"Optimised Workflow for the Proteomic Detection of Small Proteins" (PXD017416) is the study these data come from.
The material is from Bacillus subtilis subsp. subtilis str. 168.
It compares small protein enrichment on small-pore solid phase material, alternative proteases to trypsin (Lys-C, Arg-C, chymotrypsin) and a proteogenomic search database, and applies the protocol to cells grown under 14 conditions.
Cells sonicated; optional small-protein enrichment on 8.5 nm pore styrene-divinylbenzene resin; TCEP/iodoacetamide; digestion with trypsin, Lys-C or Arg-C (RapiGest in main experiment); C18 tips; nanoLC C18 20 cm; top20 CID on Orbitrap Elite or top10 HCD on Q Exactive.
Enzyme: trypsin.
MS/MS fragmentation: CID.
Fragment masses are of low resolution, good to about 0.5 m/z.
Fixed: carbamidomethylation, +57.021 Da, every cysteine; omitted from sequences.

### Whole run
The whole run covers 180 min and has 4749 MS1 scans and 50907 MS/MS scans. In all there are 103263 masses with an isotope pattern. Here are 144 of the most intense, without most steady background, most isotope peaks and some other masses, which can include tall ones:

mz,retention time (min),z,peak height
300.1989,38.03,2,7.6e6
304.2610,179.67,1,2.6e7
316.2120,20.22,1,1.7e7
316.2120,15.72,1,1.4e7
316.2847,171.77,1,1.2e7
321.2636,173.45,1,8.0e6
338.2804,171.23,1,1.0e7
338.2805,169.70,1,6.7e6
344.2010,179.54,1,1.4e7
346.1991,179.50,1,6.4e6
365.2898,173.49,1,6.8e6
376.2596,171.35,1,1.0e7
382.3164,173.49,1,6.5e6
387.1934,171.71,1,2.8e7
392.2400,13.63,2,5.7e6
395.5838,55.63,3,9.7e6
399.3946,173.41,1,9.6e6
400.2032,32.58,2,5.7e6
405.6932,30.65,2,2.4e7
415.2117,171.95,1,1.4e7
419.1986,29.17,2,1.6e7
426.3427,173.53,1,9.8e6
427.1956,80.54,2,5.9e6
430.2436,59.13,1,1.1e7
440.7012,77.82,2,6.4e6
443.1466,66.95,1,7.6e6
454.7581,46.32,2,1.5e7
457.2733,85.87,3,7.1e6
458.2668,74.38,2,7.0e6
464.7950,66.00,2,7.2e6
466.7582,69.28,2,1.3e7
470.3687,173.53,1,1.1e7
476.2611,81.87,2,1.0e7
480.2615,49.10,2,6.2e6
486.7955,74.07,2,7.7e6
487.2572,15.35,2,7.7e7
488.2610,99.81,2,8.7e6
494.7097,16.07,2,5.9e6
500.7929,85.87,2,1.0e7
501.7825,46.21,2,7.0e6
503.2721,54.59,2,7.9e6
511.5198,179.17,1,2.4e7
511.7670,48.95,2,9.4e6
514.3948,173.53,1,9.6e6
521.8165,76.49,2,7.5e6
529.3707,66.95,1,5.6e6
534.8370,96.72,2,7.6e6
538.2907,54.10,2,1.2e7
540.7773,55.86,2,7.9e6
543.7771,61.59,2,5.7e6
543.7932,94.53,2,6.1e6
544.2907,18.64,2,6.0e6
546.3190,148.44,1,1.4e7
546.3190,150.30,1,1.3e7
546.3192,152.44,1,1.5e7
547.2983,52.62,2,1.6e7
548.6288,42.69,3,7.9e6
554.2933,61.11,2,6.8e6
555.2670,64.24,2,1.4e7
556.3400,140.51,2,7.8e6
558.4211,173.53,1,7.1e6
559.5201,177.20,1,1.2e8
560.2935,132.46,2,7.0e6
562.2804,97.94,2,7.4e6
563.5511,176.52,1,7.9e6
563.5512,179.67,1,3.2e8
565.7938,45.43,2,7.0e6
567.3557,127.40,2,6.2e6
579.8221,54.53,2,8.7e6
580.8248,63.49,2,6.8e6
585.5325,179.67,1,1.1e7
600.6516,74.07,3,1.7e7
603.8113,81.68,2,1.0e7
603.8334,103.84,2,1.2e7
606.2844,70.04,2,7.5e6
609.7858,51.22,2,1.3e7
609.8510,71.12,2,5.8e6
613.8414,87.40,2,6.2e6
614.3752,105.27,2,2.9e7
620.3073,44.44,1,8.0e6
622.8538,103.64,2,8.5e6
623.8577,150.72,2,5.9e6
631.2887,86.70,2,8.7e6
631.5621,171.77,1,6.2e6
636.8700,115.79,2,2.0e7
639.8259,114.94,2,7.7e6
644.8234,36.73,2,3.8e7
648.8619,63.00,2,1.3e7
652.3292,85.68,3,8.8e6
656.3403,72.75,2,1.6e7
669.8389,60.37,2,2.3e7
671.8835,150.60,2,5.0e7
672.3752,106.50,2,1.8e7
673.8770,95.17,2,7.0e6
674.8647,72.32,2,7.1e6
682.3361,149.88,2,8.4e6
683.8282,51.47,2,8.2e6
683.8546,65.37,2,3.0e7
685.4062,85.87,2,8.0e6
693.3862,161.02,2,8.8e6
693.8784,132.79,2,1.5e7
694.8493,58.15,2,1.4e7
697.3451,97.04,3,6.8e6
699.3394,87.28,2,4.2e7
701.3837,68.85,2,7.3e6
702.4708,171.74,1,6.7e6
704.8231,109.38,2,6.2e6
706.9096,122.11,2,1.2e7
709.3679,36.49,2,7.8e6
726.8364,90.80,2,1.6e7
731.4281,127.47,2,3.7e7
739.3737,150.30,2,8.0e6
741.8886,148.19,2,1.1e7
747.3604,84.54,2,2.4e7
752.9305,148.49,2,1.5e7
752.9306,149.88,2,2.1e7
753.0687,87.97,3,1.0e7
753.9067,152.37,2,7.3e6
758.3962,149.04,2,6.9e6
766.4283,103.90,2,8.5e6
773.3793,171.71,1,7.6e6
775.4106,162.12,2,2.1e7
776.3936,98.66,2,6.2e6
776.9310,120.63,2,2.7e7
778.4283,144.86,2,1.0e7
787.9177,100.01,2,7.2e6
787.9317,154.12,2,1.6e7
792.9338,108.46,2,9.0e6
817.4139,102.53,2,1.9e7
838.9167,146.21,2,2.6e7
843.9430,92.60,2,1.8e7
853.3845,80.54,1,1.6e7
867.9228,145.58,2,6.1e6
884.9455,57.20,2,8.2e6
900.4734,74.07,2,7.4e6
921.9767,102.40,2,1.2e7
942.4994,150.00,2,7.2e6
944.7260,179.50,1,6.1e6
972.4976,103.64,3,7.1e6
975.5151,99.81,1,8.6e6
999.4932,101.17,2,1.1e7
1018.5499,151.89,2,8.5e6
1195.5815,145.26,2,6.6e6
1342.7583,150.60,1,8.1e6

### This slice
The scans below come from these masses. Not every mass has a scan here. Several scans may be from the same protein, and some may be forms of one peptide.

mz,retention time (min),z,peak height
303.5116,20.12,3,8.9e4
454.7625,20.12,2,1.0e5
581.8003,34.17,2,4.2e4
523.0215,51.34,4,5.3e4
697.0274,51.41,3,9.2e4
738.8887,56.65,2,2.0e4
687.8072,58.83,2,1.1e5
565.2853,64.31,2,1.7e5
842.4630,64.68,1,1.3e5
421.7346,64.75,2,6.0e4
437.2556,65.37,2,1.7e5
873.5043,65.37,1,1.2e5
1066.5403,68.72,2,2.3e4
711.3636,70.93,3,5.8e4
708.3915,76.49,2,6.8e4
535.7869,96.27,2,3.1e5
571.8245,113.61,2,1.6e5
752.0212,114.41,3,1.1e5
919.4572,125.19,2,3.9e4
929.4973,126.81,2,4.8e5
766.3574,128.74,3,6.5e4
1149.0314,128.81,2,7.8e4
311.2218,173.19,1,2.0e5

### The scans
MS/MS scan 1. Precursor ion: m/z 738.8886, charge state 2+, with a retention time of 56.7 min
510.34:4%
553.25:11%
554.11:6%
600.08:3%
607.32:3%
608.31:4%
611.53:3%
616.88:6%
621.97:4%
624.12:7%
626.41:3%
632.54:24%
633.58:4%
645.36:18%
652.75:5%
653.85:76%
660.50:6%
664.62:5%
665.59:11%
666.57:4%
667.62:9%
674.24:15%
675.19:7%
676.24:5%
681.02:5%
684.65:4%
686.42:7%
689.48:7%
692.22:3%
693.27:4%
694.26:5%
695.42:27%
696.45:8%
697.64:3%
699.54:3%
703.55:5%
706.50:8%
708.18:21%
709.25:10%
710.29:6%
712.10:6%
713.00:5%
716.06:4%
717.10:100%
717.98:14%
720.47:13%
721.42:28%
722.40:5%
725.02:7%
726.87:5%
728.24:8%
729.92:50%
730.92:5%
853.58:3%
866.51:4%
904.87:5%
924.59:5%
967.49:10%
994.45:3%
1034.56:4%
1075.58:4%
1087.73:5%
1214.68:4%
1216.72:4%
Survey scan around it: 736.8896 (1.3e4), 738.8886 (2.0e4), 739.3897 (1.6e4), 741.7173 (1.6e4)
Peak assignments: 553.25 y4; 866.51 y7 +AK(carb)A; 967.49 y8 +T; 653.85 y11²⁺ +PEL; 510.34 b5; 853.58 b8 +TAK(carb); 924.59 b9 +A; 1216.72 b11 +YE; 607.32 y5-NH3; 729.92 precursor-H2O²⁺
Candidate: VAPELTAK(carb)AYENK
Est. probability: 75%
Runners-up: anything else (25%)
Source protein: Methionine-binding lipoprotein MetQ (metQ, O32167), if the peptide is right

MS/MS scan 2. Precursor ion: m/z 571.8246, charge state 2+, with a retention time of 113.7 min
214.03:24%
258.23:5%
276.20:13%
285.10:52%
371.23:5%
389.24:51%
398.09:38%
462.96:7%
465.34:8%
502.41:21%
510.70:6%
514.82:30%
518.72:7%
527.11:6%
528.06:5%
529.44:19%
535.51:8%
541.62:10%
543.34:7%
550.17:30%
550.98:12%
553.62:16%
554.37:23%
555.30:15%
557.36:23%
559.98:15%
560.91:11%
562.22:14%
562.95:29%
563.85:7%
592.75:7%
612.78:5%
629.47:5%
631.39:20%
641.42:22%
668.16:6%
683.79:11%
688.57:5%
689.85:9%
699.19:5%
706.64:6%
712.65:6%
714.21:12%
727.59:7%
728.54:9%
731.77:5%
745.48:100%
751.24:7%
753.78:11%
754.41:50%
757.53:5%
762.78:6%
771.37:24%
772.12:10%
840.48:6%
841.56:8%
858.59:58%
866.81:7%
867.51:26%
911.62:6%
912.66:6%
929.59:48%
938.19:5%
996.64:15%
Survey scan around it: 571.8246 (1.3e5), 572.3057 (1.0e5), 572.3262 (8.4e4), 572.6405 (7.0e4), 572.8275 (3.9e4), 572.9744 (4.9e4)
Peak assignments: 276.20 y2 +EK; 389.24 y3 +I; 502.41 y4 +L; 631.39 y5 +E; 745.48 y6 +N; 858.59 y7 +I; 929.59 y8 +A; 465.34 y8²⁺; 514.82 y9²⁺ +V; 214.03 b2 +(carb)-AV; 285.10 b3 +A; 398.09 b4 +I; 641.42 b6 +NE; 754.41 b7 +L; 867.51 b8 +I; 996.64 b9 +E; 258.23 y2-H2O; 371.23 y3-H2O; 840.48 y7-H2O; 911.62 y8-H2O; 562.95 precursor-H2O²⁺
Candidate: (carb)-AVAINELIEK
Est. probability: 90%
Source protein: Octanoyltransferase LipM (lipM, P54511)

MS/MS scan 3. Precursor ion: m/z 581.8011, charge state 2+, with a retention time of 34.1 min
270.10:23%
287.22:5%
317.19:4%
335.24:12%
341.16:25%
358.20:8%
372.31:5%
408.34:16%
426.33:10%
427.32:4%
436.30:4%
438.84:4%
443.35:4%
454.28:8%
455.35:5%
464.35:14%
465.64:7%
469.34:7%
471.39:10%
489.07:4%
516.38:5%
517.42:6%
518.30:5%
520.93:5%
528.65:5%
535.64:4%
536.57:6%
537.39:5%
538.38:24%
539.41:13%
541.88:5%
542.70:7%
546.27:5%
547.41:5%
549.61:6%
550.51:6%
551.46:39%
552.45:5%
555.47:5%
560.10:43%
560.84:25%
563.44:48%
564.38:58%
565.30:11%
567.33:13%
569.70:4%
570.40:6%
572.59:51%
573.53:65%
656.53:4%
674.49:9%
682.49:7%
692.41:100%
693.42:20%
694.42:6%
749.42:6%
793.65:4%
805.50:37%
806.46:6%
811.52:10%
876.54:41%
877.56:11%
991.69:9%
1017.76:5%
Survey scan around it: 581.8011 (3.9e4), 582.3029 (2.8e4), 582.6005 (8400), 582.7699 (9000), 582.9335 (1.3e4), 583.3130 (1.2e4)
Peak assignments: 335.24 y3 +STK; 464.35 y4 +E; 563.44 y5 +V; 692.41 y6 +E; 805.50 y7 +I; 876.54 y8 +A; 438.84 y8²⁺; 991.69 y9 +D; 287.22 b2 +(carb)-KD; 358.20 b3 +A; 471.39 b4 +I; 317.19 y3-H2O; 546.27 y5-NH3; 674.49 y6-H2O; 270.10 b2-NH3; 341.16 b3-NH3; 454.28 b4-NH3; 682.49 b6-NH3; 811.52 b7-NH3; 443.35 a4; 572.59 precursor-H2O²⁺; 693.42 y6 13C; 806.46 y7 13C; 877.56 y8 13C
Candidate: (carb)-KDAIEVESTK
Est. probability: 60%
Runners-up: K(carb)DAIEVESTK (25%)
Source protein: Methionine-binding lipoprotein MetQ (metQ, O32167)

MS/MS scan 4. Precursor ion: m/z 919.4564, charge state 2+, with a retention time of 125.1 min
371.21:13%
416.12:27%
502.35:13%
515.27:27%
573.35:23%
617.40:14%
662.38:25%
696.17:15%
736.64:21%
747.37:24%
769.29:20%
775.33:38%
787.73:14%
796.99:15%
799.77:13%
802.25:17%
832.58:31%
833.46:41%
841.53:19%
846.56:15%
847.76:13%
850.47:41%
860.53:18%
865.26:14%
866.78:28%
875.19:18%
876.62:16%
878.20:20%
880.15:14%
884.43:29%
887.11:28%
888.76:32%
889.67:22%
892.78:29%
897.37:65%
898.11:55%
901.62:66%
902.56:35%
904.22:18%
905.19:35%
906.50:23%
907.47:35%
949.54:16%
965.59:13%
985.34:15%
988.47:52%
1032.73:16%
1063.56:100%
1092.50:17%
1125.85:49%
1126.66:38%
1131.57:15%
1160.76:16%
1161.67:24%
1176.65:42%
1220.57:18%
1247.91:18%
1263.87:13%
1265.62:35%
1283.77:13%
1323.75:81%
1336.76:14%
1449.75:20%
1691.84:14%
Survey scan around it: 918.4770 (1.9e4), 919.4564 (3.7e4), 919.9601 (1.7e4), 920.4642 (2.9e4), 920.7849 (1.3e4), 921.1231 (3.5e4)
Peak assignments: 502.35 y4; 573.35 y5 +A; 850.47 y7 +NY; 949.54 y8 +V; 1063.56 y9 +N; 1176.65 y10 +I; 1323.75 y11 +F; 416.12 b4; 515.27 b5 +V; 775.33 b7 +FI; 988.47 b9 +NV; 1265.62 b11 +NY; 1336.76 b12 +A; 1449.75 b13 +I; 1691.84 b15 +QN; 371.21 y3-H2O; 747.37 a7; 662.38 b6 or y11²⁺; 833.46 y15²⁺ or y7-NH3
Candidate: (carb)-EGDAVFINVNYAIQNK
Est. probability: 90%
Source protein: Methionine-binding lipoprotein MetQ (metQ, O32167)

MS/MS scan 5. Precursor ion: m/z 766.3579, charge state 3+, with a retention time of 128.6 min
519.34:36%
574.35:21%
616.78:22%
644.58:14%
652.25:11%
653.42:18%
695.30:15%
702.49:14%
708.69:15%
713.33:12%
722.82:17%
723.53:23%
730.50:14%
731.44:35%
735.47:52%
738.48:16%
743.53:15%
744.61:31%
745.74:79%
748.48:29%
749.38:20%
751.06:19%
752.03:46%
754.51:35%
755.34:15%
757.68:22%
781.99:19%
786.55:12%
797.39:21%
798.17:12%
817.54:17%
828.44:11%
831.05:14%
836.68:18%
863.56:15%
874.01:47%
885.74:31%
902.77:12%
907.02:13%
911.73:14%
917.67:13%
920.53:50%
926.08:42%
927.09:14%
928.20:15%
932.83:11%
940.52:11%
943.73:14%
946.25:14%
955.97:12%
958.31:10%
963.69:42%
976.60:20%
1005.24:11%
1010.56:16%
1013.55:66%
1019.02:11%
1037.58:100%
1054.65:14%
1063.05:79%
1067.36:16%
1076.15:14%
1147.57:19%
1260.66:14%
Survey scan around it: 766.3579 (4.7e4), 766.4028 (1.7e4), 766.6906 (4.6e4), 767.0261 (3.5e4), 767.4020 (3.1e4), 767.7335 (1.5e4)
Peak assignments: 940.52 y7; 1037.58 y8 +P; 519.34 y8²⁺; 644.58 y10²⁺ +HI; 708.69 y11²⁺ +Q; 781.99 y12²⁺ +F; 863.56 y13²⁺ +Y; 920.53 y14²⁺ +N; 955.97 y15²⁺ +A; 1013.55 y16²⁺ +D; 1063.05 y17²⁺ +V; 735.47 b6; 1147.57 b9 +FQH; 574.35 b9²⁺; 1260.66 b10 +I; 817.54 b13²⁺ +PYL; 946.25 b15²⁺ +EQ; 1076.15 b17²⁺ +EM; 752.03 b12-H2O²⁺; 1010.56 b16²⁺ or b8
Candidate: (carb)-EVDANYFQHIPYLEQEMK
Est. probability: 90%
Source protein: Methionine-binding lipoprotein MetQ (metQ, O32167)

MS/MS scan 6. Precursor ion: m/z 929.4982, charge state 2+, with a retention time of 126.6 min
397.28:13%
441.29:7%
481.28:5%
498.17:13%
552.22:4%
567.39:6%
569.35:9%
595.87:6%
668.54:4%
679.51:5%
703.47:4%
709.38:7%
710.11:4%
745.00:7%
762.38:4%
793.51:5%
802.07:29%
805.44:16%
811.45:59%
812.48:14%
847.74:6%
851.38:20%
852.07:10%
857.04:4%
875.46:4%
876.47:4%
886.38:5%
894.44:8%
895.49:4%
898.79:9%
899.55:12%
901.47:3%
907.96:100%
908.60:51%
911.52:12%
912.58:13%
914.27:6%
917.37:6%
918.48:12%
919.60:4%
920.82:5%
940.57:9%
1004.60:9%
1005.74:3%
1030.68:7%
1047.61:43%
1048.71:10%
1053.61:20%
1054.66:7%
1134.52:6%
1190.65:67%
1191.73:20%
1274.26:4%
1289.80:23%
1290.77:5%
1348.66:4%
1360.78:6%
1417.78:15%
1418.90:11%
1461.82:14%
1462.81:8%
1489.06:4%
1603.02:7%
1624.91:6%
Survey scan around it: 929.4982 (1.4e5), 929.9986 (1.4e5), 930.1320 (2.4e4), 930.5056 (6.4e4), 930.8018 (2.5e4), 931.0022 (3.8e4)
Peak assignments: 397.28 y3 +YSK; 567.39 y5 +GI; 811.45 y7 +PF; 940.57 y8 +E; 1053.61 y9 +L; 1190.65 y10 +H; 595.87 y10²⁺; 1289.80 y11 +V; 1360.78 y12 +A; 1417.78 y13 +G; 709.38 y13²⁺; 745.00 y14²⁺ +A; 802.07 y15²⁺ +N; 851.38 y16²⁺ +V; 441.29 b4; 498.17 b5 +G; 569.35 b6 +A; 668.54 b7 +V; 805.44 b8 +H; 918.48 b9 +L; 1047.61 b10 +E; 1348.66 b13 +PFG; 1461.82 b14 +I; 1624.91 b15 +Y; 481.28 b5-NH3; 552.22 b6-NH3; 901.47 b9-NH3; 1030.68 b10-NH3; 812.48 y7 13C; 919.60 b9 13C; 1048.71 b10 13C; 1054.66 y9 13C; 1191.73 y10 13C; 1290.77 y11 13C; 1418.90 y13 13C; 1462.81 b14 13C
Candidate: (carb)-LVNAGAVHLEPFGIYSK
Est. probability: 80%
Runners-up: anything else (20%)
Source protein: Methionine-binding lipoprotein MetQ (metQ, O32167), if the peptide is right

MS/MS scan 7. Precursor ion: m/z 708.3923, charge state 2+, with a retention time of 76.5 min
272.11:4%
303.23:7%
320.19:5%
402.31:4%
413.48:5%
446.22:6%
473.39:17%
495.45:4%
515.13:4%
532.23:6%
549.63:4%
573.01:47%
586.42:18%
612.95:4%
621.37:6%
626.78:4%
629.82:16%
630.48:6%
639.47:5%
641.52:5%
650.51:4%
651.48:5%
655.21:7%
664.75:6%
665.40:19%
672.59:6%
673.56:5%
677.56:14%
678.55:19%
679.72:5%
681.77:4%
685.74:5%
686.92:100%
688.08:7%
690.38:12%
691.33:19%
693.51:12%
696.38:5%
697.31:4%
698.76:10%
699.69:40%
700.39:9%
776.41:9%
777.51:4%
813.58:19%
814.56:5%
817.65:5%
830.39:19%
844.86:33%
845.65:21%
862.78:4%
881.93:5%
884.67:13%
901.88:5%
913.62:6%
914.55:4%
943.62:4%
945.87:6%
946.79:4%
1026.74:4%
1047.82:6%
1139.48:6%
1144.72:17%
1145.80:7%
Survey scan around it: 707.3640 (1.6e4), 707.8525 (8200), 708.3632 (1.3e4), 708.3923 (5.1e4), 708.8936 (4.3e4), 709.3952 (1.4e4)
Peak assignments: 303.23 y2 +RK; 402.31 y3 +V; 473.39 y4 +A; 586.42 y5 +I; 813.58 y7 +NI; 884.67 y8 +A; 1144.72 y10 +PY; 573.01 y10²⁺; 629.82 y11²⁺ +N; 272.11 b2 +(carb)-NN; 532.23 b4 +PY; 830.39 b7 +ANI; 943.62 b8 +I; 515.13 b4-NH3; 699.69 precursor-H2O²⁺; 814.56 y7 13C; 1145.80 y10 13C
Candidate: (carb)-NNPYANIIAVRK
Est. probability: 85%
Runners-up: anything else (15%)
Source protein: Methionine-binding lipoprotein MetQ (metQ, O32167)

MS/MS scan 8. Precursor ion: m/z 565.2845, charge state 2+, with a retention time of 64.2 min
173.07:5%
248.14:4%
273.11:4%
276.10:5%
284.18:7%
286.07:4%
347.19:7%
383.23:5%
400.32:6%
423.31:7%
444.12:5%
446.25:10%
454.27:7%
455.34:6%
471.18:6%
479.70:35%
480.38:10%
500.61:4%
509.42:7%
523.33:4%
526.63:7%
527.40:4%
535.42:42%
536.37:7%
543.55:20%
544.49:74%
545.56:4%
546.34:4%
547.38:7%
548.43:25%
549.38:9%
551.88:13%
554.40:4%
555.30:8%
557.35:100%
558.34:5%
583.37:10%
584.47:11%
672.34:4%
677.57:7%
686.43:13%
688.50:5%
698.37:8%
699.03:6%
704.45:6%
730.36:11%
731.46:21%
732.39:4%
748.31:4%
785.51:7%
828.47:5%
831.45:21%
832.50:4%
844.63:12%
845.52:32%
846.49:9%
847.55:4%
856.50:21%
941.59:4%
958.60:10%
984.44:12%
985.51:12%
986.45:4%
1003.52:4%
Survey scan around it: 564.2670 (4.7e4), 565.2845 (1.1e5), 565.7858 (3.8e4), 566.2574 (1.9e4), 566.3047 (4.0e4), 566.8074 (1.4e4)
Peak assignments: 284.18 y2 +HK; 454.27 y4 +AV; 583.37 y5 +E; 844.63 y7 +NF; 479.70 y8²⁺ +I; 173.07 b1 +(carb)-E; 286.07 b2 +I; 400.32 b3 +N; 547.38 b4 +F; 828.47 b7-H2O; 730.36 y6 or b6-NH3
Candidate: (carb)-EINFEAVHK
Est. probability: 35%
Runners-up: anything else (65%)
Source protein: Octanoyltransferase LipM (lipM, P54511), if the peptide is right

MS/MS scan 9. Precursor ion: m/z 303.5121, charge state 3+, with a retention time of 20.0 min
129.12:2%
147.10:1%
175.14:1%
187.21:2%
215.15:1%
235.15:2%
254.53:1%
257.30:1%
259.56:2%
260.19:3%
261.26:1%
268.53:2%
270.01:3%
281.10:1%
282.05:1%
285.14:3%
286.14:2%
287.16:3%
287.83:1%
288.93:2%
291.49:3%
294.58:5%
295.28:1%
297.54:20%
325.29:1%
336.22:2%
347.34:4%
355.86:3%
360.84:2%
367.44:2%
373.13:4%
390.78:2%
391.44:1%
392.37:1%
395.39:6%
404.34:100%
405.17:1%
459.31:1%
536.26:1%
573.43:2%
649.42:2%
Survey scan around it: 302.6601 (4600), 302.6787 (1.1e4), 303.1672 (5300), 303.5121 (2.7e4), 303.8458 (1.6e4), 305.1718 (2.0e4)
Peak assignments: 287.16 y5²⁺; 355.86 y6²⁺ +H; 404.34 y7²⁺ +P; 336.22 b3 +TPH; 649.42 b6 +AEI; 129.12 y1-H2O; 395.39 y7-H2O²⁺; 297.54 precursor-H2O³⁺
Candidate: TPHAEILK
Est. probability: 99%
Source protein: Methionine-binding lipoprotein MetQ (metQ, O32167)

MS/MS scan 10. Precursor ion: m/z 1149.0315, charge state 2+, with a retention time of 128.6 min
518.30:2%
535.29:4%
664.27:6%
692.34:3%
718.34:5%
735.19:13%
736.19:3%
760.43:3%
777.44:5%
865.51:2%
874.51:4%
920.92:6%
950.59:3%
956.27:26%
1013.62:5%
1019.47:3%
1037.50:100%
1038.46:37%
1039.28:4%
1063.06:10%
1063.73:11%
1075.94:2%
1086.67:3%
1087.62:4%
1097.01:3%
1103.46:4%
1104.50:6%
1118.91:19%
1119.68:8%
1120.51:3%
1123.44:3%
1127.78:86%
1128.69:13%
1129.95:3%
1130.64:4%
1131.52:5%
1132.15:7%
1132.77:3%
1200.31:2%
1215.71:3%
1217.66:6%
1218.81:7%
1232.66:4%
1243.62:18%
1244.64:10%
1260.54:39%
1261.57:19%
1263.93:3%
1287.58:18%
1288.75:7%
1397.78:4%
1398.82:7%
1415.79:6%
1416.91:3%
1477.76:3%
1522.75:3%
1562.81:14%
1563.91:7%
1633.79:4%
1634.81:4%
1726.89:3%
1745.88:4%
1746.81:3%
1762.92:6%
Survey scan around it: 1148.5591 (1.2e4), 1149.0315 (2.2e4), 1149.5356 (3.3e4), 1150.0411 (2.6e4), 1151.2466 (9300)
Same neutral mass as scan 5, at another charge and at about the same time. The peaks in common include that scan's b6, b10, y8, y15²⁺, y16²⁺ and y17²⁺.
Peak assignments: 535.29 y4; 664.27 y5 +E; 777.44 y6 +L; 1037.50 y8 +PY; 1287.58 y10 +HI; 1415.79 y11 +Q; 1562.81 y12 +F; 956.27 y15²⁺ +ANY; 1013.62 y16²⁺ +D; 1063.06 y17²⁺ +V; 735.19 b6; 1260.54 b10; 1633.79 b13 +PYL; 1762.92 b14 +E; 518.30 y4-NH3; 760.43 y6-NH3; 1019.47 y8-H2O; 1397.78 y11-H2O; 718.34 b6-NH3; 865.51 b7-NH3; 1243.62 b10-NH3; 1745.88 b14-NH3; 1232.66 a10; 736.19 b6 13C; 1038.46 y8 13C; 1244.64 b10-NH3 13C; 1261.57 b10 13C; 1288.75 y10 13C; 1416.91 y11 13C; 1563.91 y12 13C; 1634.81 b13 13C; 1746.81 b14-NH3 13C
Candidate: (carb)-EVDANYFQHIPYLEQEMK
Est. probability: 85%
Runners-up: anything else (15%)
Source protein: Methionine-binding lipoprotein MetQ (metQ, O32167)

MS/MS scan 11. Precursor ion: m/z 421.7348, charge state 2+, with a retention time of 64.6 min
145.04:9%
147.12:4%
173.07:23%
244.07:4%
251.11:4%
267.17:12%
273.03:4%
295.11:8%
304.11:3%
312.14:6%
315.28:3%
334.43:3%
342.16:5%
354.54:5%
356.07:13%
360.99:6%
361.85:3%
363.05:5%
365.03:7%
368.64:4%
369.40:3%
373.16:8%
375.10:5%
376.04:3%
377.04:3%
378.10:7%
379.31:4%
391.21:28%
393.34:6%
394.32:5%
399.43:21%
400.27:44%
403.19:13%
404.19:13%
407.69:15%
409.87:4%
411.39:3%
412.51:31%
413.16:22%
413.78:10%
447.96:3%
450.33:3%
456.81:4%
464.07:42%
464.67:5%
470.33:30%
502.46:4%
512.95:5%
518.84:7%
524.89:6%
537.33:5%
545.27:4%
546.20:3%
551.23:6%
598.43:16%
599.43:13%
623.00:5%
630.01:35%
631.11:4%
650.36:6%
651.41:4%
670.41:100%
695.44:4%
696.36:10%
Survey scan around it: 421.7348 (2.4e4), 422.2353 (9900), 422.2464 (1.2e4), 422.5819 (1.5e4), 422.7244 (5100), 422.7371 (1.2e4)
Peak assignments: 147.12 y1 +K; 470.33 y4 +PLL; 599.43 y5 +E; 670.41 y6 +A; 173.07 b1 +(carb)-E; 244.07 b2 +A; 373.16 b3 +E; 696.36 b6 +PLL; 356.07 b3-NH3; 145.04 a1; 412.51 precursor-H2O²⁺
Candidate: (carb)-EAEPLLK
Est. probability: 85%
Runners-up: anything else (15%)
Source protein: Methionine-binding lipoprotein MetQ (metQ, O32167)

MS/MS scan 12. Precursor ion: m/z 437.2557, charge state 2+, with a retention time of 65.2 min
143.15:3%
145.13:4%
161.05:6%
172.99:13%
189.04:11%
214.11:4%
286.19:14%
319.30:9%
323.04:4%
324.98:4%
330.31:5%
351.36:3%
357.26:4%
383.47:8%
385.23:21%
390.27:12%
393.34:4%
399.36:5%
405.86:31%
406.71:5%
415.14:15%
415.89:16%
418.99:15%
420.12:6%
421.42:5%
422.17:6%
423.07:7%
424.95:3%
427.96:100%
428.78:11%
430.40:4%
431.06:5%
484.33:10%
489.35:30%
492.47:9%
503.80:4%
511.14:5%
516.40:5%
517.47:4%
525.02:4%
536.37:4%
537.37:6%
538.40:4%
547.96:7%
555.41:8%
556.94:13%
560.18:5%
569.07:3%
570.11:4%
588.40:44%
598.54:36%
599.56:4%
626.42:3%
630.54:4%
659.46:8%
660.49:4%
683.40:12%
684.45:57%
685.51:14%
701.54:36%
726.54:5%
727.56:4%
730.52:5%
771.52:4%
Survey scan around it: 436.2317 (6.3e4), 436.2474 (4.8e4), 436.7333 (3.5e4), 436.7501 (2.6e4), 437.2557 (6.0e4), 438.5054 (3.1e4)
Peak assignments: 319.30 y3 +ATK; 390.27 y4 +A; 489.35 y5 +V; 588.40 y6 +V; 701.54 y7 +I; 172.99 b1 +(carb)-E; 286.19 b2 +I; 385.23 b3 +V; 484.33 b4 +V; 555.41 b5 +A; 626.42 b6 +A; 683.40 y7-H2O; 684.45 y7-NH3; 537.37 b5-H2O; 145.13 a1; 357.26 a3; 427.96 precursor-H2O²⁺; 685.51 y7-NH3 13C
Candidate: (carb)-EIVVAATK
Est. probability: 90%
Source protein: Methionine-binding lipoprotein MetQ (metQ, O32167)

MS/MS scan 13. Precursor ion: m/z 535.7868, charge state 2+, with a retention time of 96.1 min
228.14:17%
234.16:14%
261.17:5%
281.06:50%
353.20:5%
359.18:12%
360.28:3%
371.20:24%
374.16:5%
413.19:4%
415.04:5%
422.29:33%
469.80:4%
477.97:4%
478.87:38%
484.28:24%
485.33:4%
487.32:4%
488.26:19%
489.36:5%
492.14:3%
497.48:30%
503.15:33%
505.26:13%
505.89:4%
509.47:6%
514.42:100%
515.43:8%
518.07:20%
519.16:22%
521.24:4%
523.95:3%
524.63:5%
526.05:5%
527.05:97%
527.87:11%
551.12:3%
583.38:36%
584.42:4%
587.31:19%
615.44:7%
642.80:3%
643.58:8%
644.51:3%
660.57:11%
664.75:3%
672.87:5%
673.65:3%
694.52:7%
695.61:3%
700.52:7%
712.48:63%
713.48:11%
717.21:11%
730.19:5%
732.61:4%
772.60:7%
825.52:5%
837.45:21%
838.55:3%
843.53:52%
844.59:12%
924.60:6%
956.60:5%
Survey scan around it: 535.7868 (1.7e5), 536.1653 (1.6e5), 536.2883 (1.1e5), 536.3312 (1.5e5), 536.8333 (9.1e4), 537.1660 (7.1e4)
Peak assignments: 234.16 y2 +SK; 371.20 y3 +H; 484.28 y4 +L; 583.38 y5 +V; 712.48 y6 +E; 843.53 y7 +M; 422.29 y7²⁺; 956.60 y8 +L; 478.87 y8²⁺; 228.14 b2 +(carb)-AL; 359.18 b3 +M; 488.26 b4 +E; 587.31 b5 +V; 700.52 b6 +L; 837.45 b7 +H; 924.60 b8 +S; 353.20 y3-H2O; 825.52 y7-H2O; 527.05 precursor-H2O²⁺; 360.28 b3 13C; 485.33 y4 13C; 489.36 b4 13C; 584.42 y5 13C; 713.48 y6 13C; 838.55 b7 13C; 844.59 y7 13C
Candidate: (carb)-ALMEVLHSK
Est. probability: 85%
Runners-up: anything else (15%)
Source protein: Methionine-binding lipoprotein MetQ (metQ, O32167)

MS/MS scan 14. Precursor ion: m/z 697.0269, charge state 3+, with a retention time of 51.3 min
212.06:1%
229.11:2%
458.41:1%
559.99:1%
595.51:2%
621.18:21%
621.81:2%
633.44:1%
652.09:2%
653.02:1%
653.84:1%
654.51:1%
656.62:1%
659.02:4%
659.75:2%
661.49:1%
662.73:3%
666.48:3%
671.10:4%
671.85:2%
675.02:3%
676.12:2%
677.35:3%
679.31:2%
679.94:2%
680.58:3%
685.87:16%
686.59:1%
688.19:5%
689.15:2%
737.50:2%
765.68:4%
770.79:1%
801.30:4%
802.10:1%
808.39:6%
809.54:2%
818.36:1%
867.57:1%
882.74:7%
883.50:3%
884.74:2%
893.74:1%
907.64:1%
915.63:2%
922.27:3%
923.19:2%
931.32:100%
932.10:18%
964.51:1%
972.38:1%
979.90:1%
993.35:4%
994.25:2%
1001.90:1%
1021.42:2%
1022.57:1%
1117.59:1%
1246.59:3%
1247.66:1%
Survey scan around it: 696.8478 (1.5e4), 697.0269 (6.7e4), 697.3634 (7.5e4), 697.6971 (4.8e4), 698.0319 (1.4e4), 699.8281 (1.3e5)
Peak assignments: 595.51 y11²⁺; 652.09 y12²⁺ +I; 765.68 y14²⁺ +NI; 801.30 y15²⁺ +A; 882.74 y16²⁺ +Y; 931.32 y17²⁺ +P; 621.18 y17³⁺; 229.11 b2 +NN
Candidate: NNPYANIIAVRKGEEDSAK
Est. probability: 90%
Source protein: Methionine-binding lipoprotein MetQ (metQ, O32167)

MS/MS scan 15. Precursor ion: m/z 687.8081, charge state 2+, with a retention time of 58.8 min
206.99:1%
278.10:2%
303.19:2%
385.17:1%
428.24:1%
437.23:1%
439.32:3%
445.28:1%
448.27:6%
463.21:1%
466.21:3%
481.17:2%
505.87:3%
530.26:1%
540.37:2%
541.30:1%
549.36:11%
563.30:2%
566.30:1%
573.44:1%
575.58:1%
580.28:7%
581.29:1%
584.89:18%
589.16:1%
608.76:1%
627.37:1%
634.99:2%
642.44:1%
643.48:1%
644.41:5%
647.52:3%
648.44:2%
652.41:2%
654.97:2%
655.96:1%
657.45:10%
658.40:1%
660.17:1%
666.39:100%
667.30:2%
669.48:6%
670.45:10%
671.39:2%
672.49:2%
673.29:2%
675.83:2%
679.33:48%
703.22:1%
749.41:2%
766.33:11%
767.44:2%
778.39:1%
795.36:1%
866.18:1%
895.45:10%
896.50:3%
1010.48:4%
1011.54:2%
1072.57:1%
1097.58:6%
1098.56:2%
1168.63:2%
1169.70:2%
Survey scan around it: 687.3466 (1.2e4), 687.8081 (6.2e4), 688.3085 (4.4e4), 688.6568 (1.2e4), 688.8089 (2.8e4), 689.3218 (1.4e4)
Peak assignments: 466.21 y3 +YKR; 580.28 y4 +N; 766.33 y5 +W; 895.45 y6 +E; 1010.48 y7 +D; 505.87 y7²⁺; 1097.58 y8 +S; 549.36 y8²⁺; 1168.63 y9 +A; 584.89 y9²⁺; 278.10 b2 +(carb)-YA; 439.32 y6-H2O²⁺; 581.29 y4 13C; 767.44 y5 13C; 896.50 y6 13C; 1011.54 y7 13C; 1098.56 y8 13C; 1169.70 y9 13C
Candidate: (carb)-YASDEWNYKR
Est. probability: 90%
Source protein: Octanoyltransferase LipM (lipM, P54511)

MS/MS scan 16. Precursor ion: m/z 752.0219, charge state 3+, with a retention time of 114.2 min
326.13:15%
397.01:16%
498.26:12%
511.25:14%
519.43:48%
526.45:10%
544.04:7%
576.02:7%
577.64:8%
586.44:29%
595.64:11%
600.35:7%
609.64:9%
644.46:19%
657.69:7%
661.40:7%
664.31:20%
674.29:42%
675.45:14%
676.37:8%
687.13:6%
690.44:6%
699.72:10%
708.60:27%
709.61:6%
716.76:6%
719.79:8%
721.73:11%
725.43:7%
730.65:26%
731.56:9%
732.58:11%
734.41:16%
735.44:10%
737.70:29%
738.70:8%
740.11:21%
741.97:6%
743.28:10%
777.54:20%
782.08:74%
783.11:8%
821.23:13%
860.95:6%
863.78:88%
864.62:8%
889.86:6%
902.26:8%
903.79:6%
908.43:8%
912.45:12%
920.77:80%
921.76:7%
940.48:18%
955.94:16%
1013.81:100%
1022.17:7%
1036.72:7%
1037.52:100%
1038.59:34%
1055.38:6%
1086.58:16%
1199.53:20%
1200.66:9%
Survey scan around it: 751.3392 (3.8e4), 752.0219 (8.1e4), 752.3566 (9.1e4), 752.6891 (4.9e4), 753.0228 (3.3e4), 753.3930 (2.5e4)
Against scan 10, the neutral mass is about 43.00 Da lighter. The peaks in common include that scan's y5, y6, y8, y15²⁺ and y16²⁺.
Peak assignments: 664.31 y5; 777.54 y6 +L; 940.48 y7 +Y; 1037.52 y8 +P; 519.43 y8²⁺; 644.46 y10²⁺ +HI; 708.60 y11²⁺ +Q; 782.08 y12²⁺ +F; 863.78 y13²⁺ +Y; 920.77 y14²⁺ +N; 955.94 y15²⁺ +A; 1013.81 y16²⁺ +D; 609.64 b10²⁺; 657.69 b11²⁺ +P; 326.13 b3-H2O; 511.25 b5-H2O; 674.29 b6-H2O; 1086.58 b9-H2O; 1199.53 b10-H2O; 600.35 b10-H2O²⁺; 675.45 b6-H2O 13C; 1038.59 y8 13C; 1200.66 b10-H2O 13C
Candidate: EVDANYFQHIPYLEQEMK
Est. probability: 99%
Source protein: Methionine-binding lipoprotein MetQ (metQ, O32167)

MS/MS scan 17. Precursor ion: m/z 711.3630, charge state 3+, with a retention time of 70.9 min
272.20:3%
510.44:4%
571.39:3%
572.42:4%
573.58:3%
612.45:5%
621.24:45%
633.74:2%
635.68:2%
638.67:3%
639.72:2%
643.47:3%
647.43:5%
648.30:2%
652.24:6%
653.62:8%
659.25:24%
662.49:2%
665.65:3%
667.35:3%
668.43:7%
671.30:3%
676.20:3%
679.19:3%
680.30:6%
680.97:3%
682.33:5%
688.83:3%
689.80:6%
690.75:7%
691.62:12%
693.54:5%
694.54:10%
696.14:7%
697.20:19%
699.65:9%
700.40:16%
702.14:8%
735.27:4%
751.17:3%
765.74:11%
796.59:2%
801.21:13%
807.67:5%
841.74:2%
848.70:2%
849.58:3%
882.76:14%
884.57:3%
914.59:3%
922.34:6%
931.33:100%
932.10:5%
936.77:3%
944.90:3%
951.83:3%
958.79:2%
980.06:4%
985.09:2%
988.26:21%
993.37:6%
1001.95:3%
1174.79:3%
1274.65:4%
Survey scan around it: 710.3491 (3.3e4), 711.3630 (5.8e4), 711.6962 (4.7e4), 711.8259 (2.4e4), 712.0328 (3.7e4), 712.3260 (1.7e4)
Relative to scan 14, this peptide measures about 43.01 Da heavier. Recurring here: scan 14's y14²⁺, y15²⁺, y16²⁺, y17²⁺ and y17³⁺. Moved by the same mass: that scan's b2 to 272.20.
Peak assignments: 735.27 y7; 510.44 y9²⁺ +RK; 765.74 y14²⁺; 801.21 y15²⁺ +A; 882.76 y16²⁺ +Y; 931.33 y17²⁺ +P; 621.24 y17³⁺; 988.26 y18²⁺ +N; 659.25 y18³⁺; 272.20 b2 +(carb)-NN; 914.59 b16²⁺; 699.65 b12²⁺ or y13-H2O²⁺
Candidate: (carb)-NNPYANIIAVRKGEEDSAK
Est. probability: 85%
Runners-up: anything else (15%)
Source protein: Methionine-binding lipoprotein MetQ (metQ, O32167)

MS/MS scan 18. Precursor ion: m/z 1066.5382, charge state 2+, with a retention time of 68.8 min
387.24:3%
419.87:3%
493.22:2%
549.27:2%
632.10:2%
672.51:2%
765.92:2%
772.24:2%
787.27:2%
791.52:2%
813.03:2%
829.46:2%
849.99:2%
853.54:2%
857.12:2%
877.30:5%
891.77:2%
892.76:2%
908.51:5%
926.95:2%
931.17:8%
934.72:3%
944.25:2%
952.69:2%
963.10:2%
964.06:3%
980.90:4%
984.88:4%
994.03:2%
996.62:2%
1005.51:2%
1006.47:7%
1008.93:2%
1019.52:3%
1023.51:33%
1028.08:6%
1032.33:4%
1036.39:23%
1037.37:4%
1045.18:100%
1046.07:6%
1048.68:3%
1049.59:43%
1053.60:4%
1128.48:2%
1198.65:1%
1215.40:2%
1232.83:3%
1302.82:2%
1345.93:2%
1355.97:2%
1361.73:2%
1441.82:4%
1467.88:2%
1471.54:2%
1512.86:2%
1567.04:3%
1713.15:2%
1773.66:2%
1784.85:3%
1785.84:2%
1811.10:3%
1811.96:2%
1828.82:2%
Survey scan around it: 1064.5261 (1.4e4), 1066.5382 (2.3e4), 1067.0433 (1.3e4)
Peak assignments: nothing assigned
Candidate: no peptide assigned

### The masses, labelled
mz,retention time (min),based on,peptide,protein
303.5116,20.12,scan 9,TPHAEILK,metQ
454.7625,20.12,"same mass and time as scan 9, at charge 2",TPHAEILK,metQ
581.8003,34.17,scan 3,(carb)-KDAIEVESTK (site uncertain),metQ
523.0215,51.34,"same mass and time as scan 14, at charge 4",NNPYANIIAVRKGEEDSAK,metQ
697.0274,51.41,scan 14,NNPYANIIAVRKGEEDSAK,metQ
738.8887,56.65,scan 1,VAPELTAK(carb)AYENK (uncertain),"metQ, if the peptide is right"
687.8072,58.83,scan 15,(carb)-YASDEWNYKR,lipM
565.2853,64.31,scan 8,(carb)-EINFEAVHK (only a guess),"lipM, if the peptide is right"
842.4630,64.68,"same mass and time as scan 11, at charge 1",(carb)-EAEPLLK,metQ
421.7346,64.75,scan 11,(carb)-EAEPLLK,metQ
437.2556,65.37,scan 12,(carb)-EIVVAATK,metQ
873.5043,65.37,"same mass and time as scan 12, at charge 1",(carb)-EIVVAATK,metQ
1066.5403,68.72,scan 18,unknown,-
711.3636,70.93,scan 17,(carb)-NNPYANIIAVRKGEEDSAK,metQ
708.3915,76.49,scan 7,(carb)-NNPYANIIAVRK,metQ
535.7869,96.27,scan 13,(carb)-ALMEVLHSK,metQ
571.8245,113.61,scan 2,(carb)-AVAINELIEK,lipM
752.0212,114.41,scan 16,EVDANYFQHIPYLEQEMK,metQ
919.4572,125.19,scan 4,(carb)-EGDAVFINVNYAIQNK,metQ
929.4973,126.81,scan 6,(carb)-LVNAGAVHLEPFGIYSK (uncertain),"metQ, if the peptide is right"
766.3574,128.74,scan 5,(carb)-EVDANYFQHIPYLEQEMK,metQ
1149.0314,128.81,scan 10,(carb)-EVDANYFQHIPYLEQEMK,metQ
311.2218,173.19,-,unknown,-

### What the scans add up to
- Scans 2 and 15: 2 peptides of Octanoyltransferase LipM (lipM, P54511). These scans cover residues 216-225 and 269-278 of its 278 residues. Scan 8 may belong here too.
- Scans 3, 4, 5, 7, 9, 10, 11, 12, 13, 14, 16 and 17: 9 peptides of Methionine-binding lipoprotein MetQ (metQ, O32167). These scans cover residues 32-54, 79-96, 196-211, 216-244 and 247-255 of its 274 residues. Scans 1 and 6 may belong here too.